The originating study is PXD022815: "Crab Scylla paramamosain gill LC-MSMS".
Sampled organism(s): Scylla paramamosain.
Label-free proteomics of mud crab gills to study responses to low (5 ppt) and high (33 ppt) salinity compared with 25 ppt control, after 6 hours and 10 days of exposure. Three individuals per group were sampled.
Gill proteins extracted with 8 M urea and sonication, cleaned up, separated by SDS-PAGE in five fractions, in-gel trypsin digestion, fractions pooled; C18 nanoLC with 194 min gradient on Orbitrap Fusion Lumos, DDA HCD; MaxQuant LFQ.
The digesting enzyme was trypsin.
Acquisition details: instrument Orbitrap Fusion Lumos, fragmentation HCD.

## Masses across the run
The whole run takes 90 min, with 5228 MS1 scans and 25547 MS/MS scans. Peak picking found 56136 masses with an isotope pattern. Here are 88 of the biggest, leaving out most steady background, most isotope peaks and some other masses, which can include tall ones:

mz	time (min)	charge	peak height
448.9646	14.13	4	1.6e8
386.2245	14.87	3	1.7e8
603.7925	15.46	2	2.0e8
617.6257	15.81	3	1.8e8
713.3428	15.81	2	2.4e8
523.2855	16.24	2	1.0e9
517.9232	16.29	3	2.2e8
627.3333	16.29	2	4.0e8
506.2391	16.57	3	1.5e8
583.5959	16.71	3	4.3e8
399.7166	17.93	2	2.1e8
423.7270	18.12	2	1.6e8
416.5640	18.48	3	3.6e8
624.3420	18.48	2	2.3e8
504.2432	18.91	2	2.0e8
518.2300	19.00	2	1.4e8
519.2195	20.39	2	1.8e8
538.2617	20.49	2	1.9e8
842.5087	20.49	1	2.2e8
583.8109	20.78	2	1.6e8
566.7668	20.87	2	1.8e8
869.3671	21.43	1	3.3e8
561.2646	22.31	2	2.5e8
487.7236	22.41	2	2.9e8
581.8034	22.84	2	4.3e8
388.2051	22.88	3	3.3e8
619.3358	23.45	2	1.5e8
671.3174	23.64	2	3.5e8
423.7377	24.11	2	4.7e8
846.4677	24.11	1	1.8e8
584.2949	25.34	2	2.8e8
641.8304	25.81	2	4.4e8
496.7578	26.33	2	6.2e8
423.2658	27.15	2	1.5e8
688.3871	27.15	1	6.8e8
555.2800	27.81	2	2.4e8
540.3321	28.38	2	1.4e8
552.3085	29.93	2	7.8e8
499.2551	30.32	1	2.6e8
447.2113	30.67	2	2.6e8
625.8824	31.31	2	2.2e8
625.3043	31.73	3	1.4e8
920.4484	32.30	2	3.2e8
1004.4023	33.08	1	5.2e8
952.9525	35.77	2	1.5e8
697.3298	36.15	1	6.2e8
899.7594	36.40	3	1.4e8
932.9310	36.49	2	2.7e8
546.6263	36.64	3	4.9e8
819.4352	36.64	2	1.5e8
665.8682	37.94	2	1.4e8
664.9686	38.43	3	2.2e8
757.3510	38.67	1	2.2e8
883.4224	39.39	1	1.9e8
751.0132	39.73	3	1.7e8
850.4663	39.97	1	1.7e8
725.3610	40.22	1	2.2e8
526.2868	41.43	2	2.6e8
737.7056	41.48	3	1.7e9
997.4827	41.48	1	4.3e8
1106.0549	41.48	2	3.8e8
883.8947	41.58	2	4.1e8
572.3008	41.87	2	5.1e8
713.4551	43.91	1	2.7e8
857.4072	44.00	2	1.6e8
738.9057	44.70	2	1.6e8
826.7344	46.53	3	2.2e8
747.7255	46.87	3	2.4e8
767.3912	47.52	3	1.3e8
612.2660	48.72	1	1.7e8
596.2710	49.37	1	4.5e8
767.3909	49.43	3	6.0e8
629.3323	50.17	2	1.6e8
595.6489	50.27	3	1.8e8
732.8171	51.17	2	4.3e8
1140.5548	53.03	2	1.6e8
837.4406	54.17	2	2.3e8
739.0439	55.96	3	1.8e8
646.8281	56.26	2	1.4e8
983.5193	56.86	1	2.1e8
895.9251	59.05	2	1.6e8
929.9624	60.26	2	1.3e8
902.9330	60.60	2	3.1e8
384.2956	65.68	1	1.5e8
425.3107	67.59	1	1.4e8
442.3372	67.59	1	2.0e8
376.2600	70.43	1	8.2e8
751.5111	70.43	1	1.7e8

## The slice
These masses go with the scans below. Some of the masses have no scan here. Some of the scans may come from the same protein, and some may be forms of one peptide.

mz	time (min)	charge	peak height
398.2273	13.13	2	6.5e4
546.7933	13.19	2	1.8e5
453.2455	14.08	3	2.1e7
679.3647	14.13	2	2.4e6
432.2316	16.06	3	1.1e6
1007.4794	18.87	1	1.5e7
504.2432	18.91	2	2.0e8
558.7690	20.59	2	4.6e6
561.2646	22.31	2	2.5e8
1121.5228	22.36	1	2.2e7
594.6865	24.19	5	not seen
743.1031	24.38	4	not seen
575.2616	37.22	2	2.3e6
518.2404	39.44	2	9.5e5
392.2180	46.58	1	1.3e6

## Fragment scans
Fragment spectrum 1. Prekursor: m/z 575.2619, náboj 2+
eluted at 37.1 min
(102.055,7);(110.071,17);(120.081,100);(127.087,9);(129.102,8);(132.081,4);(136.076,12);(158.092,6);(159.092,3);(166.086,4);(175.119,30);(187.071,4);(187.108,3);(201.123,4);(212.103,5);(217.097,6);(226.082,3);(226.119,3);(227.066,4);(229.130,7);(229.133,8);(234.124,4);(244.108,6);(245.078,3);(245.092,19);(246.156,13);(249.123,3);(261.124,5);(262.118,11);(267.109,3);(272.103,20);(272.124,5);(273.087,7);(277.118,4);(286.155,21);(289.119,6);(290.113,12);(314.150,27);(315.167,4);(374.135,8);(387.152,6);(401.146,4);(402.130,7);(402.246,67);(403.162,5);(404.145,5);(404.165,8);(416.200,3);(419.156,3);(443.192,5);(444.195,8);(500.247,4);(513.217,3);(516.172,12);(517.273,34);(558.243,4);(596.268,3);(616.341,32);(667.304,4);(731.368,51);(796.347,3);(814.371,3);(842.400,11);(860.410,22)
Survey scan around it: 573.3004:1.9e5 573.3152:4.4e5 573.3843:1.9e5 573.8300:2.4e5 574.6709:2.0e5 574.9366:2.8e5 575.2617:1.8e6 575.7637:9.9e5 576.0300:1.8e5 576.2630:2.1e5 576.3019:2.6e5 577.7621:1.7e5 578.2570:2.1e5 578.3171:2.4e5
Ranked matches:
1) [Formyl]-NFEDVDGVAR - 70%
2) something else - 30%
What each peak is: {"102.055": "E immonium", "120.081": "F immonium", "158.092": "y1-NH3", "175.119": "y1", "227.066": "internal ED-H2O", "229.130": "y2-NH3", "245.078": "internal ED", "246.156": "y2", "249.123": "internal FE-CO", "262.118": "a2", "272.103": "b2-H2O", "272.124": "internal VDG", "273.087": "b2-NH3", "277.118": "internal FE", "290.113": "b2", "387.152": "internal DVDG", "401.146": "b3-H2O", "402.130": "b3-NH3", "402.246": "y4", "419.156": "b3", "500.247": "y5-NH3", "516.172": "b4-H2O", "517.273": "y5", "616.341": "y6", "731.368": "y7", "842.400": "y8-H2O", "860.410": "y8"}

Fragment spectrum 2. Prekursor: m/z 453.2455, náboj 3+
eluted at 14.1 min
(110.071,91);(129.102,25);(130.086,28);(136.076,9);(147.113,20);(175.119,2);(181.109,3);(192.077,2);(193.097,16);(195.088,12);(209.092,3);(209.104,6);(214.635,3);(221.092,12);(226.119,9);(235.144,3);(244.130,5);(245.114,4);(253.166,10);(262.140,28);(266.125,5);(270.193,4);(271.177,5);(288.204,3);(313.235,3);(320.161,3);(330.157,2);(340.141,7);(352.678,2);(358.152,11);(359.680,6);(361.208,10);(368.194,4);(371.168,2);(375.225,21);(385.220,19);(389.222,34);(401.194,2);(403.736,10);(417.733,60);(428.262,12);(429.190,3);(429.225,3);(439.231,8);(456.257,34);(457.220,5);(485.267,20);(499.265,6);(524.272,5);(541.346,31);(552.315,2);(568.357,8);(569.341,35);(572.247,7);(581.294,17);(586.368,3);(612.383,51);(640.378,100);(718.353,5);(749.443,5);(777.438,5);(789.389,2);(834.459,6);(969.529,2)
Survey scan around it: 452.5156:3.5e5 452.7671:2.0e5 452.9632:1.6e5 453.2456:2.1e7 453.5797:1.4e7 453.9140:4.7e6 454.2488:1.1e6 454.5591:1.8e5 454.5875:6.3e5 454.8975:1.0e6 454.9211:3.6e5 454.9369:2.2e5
Ranked matches:
1) IRDAIAHGYVDK - 99%
What each peak is: {"110.071": "H immonium", "129.102": "y1-H2O", "130.086": "y1-NH3", "136.076": "Y immonium", "147.113": "y1", "181.109": "y3^2", "193.097": "internal GY-CO", "195.088": "internal HG", "209.104": "internal AH", "221.092": "internal GY", "244.130": "y2-H2O", "245.114": "y2-NH3", "253.166": "b2-NH3", "262.140": "y2", "266.125": "internal AHG", "270.193": "b2", "320.161": "internal GYV", "358.152": "internal HGY", "359.680": "y6^2", "361.208": "y3", "368.194": "b3-NH3", "385.220": "b3", "389.222": "b7^2", "417.733": "b8^2", "428.262": "a4", "429.190": "internal AHGY", "439.231": "b4-NH3", "456.257": "b4", "457.220": "internal HGYV", "499.265": "b9^2", "524.272": "y4", "541.346": "a5", "552.315": "b5-NH3", "569.341": "b5", "581.294": "y5", "612.383": "a6", "640.378": "b6", "718.353": "y6", "749.443": "a7", "777.438": "b7", "789.389": "y7", "834.459": "b8"}

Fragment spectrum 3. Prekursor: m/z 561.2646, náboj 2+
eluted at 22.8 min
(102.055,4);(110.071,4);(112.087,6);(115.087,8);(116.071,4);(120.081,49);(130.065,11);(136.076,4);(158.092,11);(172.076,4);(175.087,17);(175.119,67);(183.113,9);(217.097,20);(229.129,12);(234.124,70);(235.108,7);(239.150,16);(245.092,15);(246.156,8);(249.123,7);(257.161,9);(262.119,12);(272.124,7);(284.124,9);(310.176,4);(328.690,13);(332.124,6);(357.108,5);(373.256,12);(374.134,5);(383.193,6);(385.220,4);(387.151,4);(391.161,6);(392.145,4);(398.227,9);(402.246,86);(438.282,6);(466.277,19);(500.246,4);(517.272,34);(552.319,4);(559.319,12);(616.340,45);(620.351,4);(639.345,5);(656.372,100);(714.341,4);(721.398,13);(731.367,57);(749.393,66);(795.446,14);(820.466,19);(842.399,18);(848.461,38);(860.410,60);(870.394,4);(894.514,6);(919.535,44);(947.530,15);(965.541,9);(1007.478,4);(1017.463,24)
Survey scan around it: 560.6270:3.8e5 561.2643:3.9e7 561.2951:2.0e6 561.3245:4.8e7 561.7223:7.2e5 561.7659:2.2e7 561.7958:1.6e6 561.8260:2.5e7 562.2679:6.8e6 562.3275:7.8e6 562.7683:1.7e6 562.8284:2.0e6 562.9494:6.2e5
Ranked matches:
1) NFEDVDGVAR - 99%
What each peak is: {"102.055": "E immonium", "112.087": "R-NH3 immonium", "120.081": "F immonium", "158.092": "y1-NH3", "175.119": "y1", "229.129": "y2-NH3", "234.124": "a2", "245.092": "b2-NH3", "246.156": "y2", "262.119": "b2", "272.124": "internal VDG", "374.134": "b3-NH3", "385.220": "y4-NH3", "387.151": "internal DVDG", "391.161": "b3", "392.145": "internal FED", "402.246": "y4", "500.246": "y5-NH3", "517.272": "y5", "616.340": "y6", "714.341": "y7-NH3", "731.367": "y7", "842.399": "y8-H2O", "860.410": "y8", "1007.478": "y9"}

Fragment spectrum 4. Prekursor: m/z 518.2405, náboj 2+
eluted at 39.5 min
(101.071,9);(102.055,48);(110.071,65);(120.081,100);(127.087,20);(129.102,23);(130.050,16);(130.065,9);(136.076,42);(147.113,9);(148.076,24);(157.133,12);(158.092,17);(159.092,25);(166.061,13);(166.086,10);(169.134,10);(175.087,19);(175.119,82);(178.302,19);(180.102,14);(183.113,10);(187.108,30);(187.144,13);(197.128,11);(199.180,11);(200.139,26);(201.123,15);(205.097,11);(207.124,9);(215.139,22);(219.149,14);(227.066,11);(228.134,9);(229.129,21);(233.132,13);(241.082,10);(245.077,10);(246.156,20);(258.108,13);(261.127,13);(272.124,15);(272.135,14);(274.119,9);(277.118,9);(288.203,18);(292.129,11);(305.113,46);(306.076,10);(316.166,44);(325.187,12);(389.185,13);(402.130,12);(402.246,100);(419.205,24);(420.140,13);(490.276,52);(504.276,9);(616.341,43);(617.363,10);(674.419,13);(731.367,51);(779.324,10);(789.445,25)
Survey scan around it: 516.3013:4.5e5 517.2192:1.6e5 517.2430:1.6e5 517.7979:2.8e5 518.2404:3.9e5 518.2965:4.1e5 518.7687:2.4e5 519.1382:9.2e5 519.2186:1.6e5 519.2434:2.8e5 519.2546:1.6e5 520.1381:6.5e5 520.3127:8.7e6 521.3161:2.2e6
Against scan 3, the neutral mass is about 86.05 Da lighter. Shared peaks include scan 3's y1, y2, y4, y6 and y7. Moved by the same mass: that scan's b3 to 305.113 (b2 here).
Ranked matches:
1) [Formyl]-FEDVDGVAR - 75%
2) something else - 25%
What each peak is: {"102.055": "E immonium", "120.081": "F immonium", "148.076": "a1", "158.092": "y1-NH3", "175.119": "y1", "228.134": "internal GVA", "229.129": "y2-NH3", "246.156": "y2", "272.124": "internal VDG", "277.118": "a2", "305.113": "b2", "402.130": "b3-H2O", "402.246": "y4", "420.140": "b3", "616.341": "y6", "731.367": "y7"}

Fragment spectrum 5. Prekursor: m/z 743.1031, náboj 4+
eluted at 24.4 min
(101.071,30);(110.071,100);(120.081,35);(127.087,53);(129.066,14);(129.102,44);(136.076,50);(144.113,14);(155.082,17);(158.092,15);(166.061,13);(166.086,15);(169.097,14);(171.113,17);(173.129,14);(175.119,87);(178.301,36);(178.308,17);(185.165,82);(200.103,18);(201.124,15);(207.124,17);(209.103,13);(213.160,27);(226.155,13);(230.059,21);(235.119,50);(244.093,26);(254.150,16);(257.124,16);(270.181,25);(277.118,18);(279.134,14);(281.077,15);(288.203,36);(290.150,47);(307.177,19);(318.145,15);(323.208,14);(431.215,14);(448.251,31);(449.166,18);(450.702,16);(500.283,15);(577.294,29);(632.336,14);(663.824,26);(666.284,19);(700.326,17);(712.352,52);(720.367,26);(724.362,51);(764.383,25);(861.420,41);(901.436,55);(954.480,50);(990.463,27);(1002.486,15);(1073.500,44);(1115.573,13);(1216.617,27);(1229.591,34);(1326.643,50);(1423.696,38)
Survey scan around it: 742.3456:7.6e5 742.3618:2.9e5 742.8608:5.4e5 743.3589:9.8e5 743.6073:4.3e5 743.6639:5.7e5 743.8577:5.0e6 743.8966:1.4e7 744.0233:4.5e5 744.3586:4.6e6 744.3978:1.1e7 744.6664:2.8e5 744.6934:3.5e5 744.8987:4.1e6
Ranked matches:
1) VLGAQADPHGKFNM[Oxidation]PPGVM[Oxidation]EHFETATR - 90%
What each peak is: {"101.071": "Q immonium", "110.071": "H immonium", "120.081": "F immonium", "158.092": "y1-NH3", "175.119": "y1", "185.165": "a2", "213.160": "b2", "254.150": "internal PGV", "257.124": "internal GAQ", "270.181": "b3", "323.208": "b4-H2O", "431.215": "y7^2", "448.251": "y4", "577.294": "y5", "724.362": "y6", "861.420": "y7", "990.463": "y8", "1073.500": "y9-CH4SO", "1229.591": "y11-CH4SO", "1326.643": "y12-CH4SO", "1423.696": "y13-CH4SO"}

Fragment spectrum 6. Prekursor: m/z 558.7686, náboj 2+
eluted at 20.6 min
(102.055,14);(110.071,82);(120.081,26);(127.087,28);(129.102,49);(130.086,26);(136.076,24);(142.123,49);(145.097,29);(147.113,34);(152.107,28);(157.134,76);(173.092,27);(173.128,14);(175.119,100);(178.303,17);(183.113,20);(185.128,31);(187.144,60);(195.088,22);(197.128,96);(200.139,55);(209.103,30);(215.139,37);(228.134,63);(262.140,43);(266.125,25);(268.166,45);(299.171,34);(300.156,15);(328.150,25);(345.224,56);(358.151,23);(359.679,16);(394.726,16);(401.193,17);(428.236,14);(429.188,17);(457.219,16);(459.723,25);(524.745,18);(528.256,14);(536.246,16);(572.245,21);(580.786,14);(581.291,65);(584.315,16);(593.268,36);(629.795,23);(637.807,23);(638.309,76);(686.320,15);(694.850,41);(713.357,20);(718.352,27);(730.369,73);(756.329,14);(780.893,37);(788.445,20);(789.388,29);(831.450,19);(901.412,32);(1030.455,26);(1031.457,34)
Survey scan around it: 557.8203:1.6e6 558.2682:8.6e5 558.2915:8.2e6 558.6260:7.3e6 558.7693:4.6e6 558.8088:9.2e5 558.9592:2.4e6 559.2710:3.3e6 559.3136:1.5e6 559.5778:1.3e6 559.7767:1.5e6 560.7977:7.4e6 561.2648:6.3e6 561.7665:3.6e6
Relative to scan 2, the neutral mass is about 241.19 Da lighter. Shared peaks include that scan's y1, y2, y5, y6, y6^2 and y7. Shifted by that mass: that scan's b5 to 328.150 (b3 here), b7 to 536.246 (b5 here), b8 to 593.268 (b6 here).
Ranked matches:
1) [Formyl]-DAIAHGYVDK - 70%
2) something else - 30%
What each peak is: {"110.071": "H immonium", "129.102": "y1-H2O", "130.086": "y1-NH3", "136.076": "Y immonium", "147.113": "y1", "262.140": "y2", "266.125": "internal AHG", "300.156": "a3", "328.150": "b3", "358.151": "internal HGY", "359.679": "y6^2", "429.188": "internal AHGY", "457.219": "internal HGYV", "536.246": "b5", "581.291": "y5", "593.268": "b6", "718.352": "y6", "756.329": "b7", "789.388": "y7"}

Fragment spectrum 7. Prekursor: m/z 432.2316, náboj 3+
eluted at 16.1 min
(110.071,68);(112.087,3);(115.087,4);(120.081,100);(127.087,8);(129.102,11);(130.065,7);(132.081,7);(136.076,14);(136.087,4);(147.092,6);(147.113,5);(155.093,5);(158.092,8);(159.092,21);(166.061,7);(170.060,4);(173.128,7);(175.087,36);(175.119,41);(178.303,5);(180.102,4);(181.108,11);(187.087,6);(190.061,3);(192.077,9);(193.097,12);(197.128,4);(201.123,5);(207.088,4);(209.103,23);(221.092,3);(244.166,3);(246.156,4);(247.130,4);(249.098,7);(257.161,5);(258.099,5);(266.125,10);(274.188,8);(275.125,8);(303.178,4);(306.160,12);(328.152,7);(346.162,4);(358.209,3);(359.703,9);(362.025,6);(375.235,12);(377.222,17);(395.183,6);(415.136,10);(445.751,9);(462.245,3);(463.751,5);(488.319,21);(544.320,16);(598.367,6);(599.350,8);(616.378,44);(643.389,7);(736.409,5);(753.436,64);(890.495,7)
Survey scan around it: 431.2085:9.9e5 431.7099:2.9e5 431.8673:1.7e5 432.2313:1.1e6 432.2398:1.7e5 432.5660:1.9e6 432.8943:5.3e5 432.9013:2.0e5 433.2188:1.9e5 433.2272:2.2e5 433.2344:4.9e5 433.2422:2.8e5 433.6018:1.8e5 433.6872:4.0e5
Ranked matches:
1) FWAHHQLTVR - 99%
What each peak is: {"110.071": "H immonium", "112.087": "R-NH3 immonium", "120.081": "F immonium", "158.092": "y1-NH3", "159.092": "W immonium", "173.128": "internal TV-CO", "175.119": "y1", "181.108": "internal AH-CO", "201.123": "internal TV", "209.103": "internal AH", "247.130": "internal HH-CO", "257.161": "y2-NH3", "266.125": "internal HQ", "274.188": "y2", "275.125": "internal HH", "306.160": "a2", "346.162": "internal AHH", "358.209": "y3-NH3", "375.235": "y3", "377.222": "y6^2", "395.183": "b6-H2O^2", "445.751": "y7^2", "488.319": "y4", "598.367": "y5-H2O", "599.350": "y5-NH3", "616.378": "y5", "736.409": "y6-NH3", "753.436": "y6", "890.495": "y7"}

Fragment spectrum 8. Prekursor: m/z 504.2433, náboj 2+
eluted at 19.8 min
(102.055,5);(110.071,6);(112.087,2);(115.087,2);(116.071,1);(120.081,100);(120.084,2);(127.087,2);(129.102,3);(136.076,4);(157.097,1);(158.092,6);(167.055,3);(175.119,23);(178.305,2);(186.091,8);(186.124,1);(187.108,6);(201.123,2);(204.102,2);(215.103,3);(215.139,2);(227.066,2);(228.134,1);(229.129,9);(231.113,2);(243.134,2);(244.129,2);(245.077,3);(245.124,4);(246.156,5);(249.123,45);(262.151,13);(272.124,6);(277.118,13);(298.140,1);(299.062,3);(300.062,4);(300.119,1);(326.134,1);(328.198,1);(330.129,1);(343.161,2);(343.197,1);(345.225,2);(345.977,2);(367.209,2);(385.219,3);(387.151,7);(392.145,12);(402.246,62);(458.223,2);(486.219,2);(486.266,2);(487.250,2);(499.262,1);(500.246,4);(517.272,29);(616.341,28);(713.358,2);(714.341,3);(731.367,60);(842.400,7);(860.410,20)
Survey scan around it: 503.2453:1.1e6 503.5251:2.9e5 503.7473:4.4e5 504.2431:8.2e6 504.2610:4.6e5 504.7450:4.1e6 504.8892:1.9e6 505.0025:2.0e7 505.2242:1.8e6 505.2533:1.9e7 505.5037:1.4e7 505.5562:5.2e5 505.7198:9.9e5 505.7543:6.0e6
Compared with scan 3, the neutral mass is about 114.04 Da lighter. Shared peaks include scan 3's y1, y2, y4, y5, y6, y7 and y8. Shifted by that mass: scan 3's b3 to 277.118 (b2 here).
Ranked matches:
1) FEDVDGVAR - 99%
What each peak is: {"102.055": "E immonium", "112.087": "R-NH3 immonium", "120.081": "F immonium", "129.102": "internal GV-CO", "157.097": "internal GV", "158.092": "y1-NH3", "175.119": "y1", "187.108": "internal DV-CO", "215.103": "internal DV", "227.066": "internal ED-H2O", "228.134": "internal GVA", "229.129": "y2-NH3", "245.077": "internal ED", "246.156": "y2", "249.123": "a2", "272.124": "internal VDG", "277.118": "b2", "328.198": "y3-NH3", "330.129": "internal DVD", "343.161": "internal DGVA", "345.225": "y3", "385.219": "y4-NH3", "387.151": "internal DVDG", "392.145": "b3", "402.246": "y4", "499.262": "y5-H2O", "500.246": "y5-NH3", "517.272": "y5", "616.341": "y6", "713.358": "y7-H2O", "714.341": "y7-NH3", "731.367": "y7", "842.400": "y8-H2O", "860.410": "y8"}

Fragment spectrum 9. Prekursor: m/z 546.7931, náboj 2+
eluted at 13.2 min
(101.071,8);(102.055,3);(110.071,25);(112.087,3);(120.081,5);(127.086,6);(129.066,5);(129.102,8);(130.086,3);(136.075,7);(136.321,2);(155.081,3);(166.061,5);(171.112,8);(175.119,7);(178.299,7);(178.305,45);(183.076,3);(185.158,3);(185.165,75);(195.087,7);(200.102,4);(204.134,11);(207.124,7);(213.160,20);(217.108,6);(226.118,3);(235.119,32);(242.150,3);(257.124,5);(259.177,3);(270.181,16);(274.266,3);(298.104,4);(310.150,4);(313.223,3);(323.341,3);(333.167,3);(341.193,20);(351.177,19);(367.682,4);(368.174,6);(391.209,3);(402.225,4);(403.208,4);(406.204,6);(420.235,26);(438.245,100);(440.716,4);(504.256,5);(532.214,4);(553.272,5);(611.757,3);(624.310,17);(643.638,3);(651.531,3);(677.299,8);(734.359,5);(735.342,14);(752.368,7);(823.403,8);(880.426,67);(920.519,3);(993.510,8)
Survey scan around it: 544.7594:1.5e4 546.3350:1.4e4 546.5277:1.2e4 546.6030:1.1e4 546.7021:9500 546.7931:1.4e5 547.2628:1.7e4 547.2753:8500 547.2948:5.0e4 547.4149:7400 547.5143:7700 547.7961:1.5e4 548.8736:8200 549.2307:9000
Ranked matches:
1) VLGAQADPHGK - 99%
What each peak is: {"101.071": "Q immonium", "110.071": "H immonium", "129.066": "internal GA", "129.102": "y1-H2O", "130.086": "y1-NH3", "171.112": "internal LG", "185.165": "a2", "195.087": "internal HG", "200.102": "internal AQ", "204.134": "y2", "207.124": "internal PH-CO", "213.160": "b2", "235.119": "internal PH", "242.150": "internal LGA", "257.124": "internal GAQ", "270.181": "b3", "341.193": "y3", "367.682": "y7-H2O^2", "368.174": "y7-NH3^2", "420.235": "y4-H2O", "438.245": "y4", "440.716": "y9^2", "553.272": "y5", "624.310": "y6", "734.359": "y7-H2O", "735.342": "y7-NH3", "752.368": "y7", "823.403": "y8", "880.426": "y9", "993.510": "y10"}

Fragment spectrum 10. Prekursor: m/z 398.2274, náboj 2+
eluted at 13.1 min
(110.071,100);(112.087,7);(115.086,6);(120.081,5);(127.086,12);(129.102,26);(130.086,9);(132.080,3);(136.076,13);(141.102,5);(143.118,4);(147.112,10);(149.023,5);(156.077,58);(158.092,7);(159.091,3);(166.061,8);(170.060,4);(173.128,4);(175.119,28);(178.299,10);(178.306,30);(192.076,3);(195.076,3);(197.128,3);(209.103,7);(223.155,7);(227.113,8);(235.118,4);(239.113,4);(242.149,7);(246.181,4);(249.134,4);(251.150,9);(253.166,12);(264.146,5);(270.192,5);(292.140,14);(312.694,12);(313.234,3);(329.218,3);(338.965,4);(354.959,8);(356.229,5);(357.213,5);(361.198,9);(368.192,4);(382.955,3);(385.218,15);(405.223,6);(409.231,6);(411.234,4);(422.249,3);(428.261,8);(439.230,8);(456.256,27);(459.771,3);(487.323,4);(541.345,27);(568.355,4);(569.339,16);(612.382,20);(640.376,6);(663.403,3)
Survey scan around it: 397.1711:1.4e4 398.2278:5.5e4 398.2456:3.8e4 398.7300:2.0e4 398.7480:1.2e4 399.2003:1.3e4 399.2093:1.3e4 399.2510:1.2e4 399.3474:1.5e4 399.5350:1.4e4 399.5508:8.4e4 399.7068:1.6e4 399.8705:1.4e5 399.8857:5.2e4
Relative to scan 2, this peptide measures about 562.27 Da lighter. The peaks in common include that scan's b2, b3, b4, b5 and b6. Moved by the same mass: that scan's y6 to 156.077 (y1 here), y7 to 227.113 (y2 here).
Ranked matches:
1) IRDAIAH - 95%
What each peak is: {"110.071": "H immonium", "112.087": "R-NH3 immonium", "156.077": "y1", "209.103": "y2-H2O", "227.113": "y2", "253.166": "b2-NH3", "270.192": "b2", "368.192": "b3-NH3", "385.218": "b3", "411.234": "y4", "428.261": "a4", "439.230": "b4-NH3", "456.256": "b4", "541.345": "a5", "569.339": "b5", "612.382": "a6", "640.376": "b6"}

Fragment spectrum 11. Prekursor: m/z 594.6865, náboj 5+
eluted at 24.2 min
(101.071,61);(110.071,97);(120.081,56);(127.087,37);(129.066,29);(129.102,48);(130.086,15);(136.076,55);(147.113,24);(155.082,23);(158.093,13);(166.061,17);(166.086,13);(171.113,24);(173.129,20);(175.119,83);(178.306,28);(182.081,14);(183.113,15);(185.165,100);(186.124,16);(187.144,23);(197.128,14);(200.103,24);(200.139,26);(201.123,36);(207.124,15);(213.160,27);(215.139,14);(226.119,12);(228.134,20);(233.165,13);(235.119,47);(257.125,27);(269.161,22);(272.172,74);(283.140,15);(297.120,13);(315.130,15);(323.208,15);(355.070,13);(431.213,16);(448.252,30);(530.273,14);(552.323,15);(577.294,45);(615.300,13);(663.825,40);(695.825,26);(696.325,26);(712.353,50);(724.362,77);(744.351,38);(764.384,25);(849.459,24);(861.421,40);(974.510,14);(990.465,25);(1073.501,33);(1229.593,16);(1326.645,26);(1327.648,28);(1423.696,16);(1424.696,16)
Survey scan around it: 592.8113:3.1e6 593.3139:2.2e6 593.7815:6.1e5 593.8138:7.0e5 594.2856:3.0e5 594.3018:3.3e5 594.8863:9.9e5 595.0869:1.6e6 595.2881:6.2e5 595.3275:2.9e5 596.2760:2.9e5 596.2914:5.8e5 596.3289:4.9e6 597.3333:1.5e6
The same neutral mass as scan 5, at another charge and at about the same time. The peaks in common include scan 5's b2, y1, y4, y5, y6, y7, y7^2 and y8.
Ranked matches:
1) VLGAQADPHGKFNM[Oxidation]PPGVM[Oxidation]EHFETATR - 90%
What each peak is: {"101.071": "Q immonium", "110.071": "H immonium", "120.081": "F immonium", "158.093": "y1-NH3", "175.119": "y1", "185.165": "a2", "213.160": "b2", "257.125": "internal GAQ", "315.130": "internal QAD", "323.208": "b4-H2O", "431.213": "y7^2", "448.252": "y4", "577.294": "y5", "663.825": "y12-CH4SO^2", "695.825": "y12^2", "696.325": "y12^2+i", "712.353": "y13-CH4SO^2", "724.362": "y6", "744.351": "y13^2", "861.421": "y7", "990.465": "y8", "1073.501": "y9-CH4SO", "1229.593": "y11-CH4SO", "1326.645": "y12-CH4SO", "1327.648": "y12-CH4SO+i", "1423.696": "y13-CH4SO", "1424.696": "y13-CH4SO+i"}

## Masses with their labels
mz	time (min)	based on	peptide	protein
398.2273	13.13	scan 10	IRDAIAH	Tyrosinase copper-binding domain-containing protein (A0AAW0UDF1)
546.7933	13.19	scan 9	VLGAQADPHGK	Tyrosinase copper-binding domain-containing protein (A0AAW0UDF1)
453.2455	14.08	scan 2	IRDAIAHGYVDK	Tyrosinase copper-binding domain-containing protein (A0AAW0UDF1)
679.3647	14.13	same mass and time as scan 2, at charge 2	IRDAIAHGYVDK	Tyrosinase copper-binding domain-containing protein (A0AAW0UDF1)
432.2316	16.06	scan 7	FWAHHQLTVR	Tyrosinase copper-binding domain-containing protein (A0AAW0UDF1)
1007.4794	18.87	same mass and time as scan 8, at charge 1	FEDVDGVAR	Tyrosinase copper-binding domain-containing protein (A0AAW0UDF1)
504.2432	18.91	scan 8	FEDVDGVAR	Tyrosinase copper-binding domain-containing protein (A0AAW0UDF1)
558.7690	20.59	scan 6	[Formyl]-DAIAHGYVDK (uncertain)	Tyrosinase copper-binding domain-containing protein (A0AAW0UDF1), if the peptide is right
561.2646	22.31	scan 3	NFEDVDGVAR	Tyrosinase copper-binding domain-containing protein (A0AAW0UDF1)
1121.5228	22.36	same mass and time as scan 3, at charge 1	NFEDVDGVAR	Tyrosinase copper-binding domain-containing protein (A0AAW0UDF1)
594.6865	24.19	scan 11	VLGAQADPHGKFNM[Oxidation]PPGVM[Oxidation]EHFETATR	Tyrosinase copper-binding domain-containing protein (A0AAW0UDF1)
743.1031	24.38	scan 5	VLGAQADPHGKFNM[Oxidation]PPGVM[Oxidation]EHFETATR	Tyrosinase copper-binding domain-containing protein (A0AAW0UDF1)
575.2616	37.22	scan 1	[Formyl]-NFEDVDGVAR (uncertain)	Tyrosinase copper-binding domain-containing protein (A0AAW0UDF1), if the peptide is right
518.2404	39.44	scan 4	[Formyl]-FEDVDGVAR (uncertain)	Tyrosinase copper-binding domain-containing protein (A0AAW0UDF1), if the peptide is right
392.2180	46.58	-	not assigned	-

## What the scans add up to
- Scans 2, 3, 5, 7, 8, 9, 10 and 11: 7 peptides of Tyrosinase copper-binding domain-containing protein (O3P69_004988, A0AAW0UDF1). These scans cover residues 234-243, 289-298, 309-320 and 363-389 of its 834 residues. Scans 1, 4 and 6 may belong here too.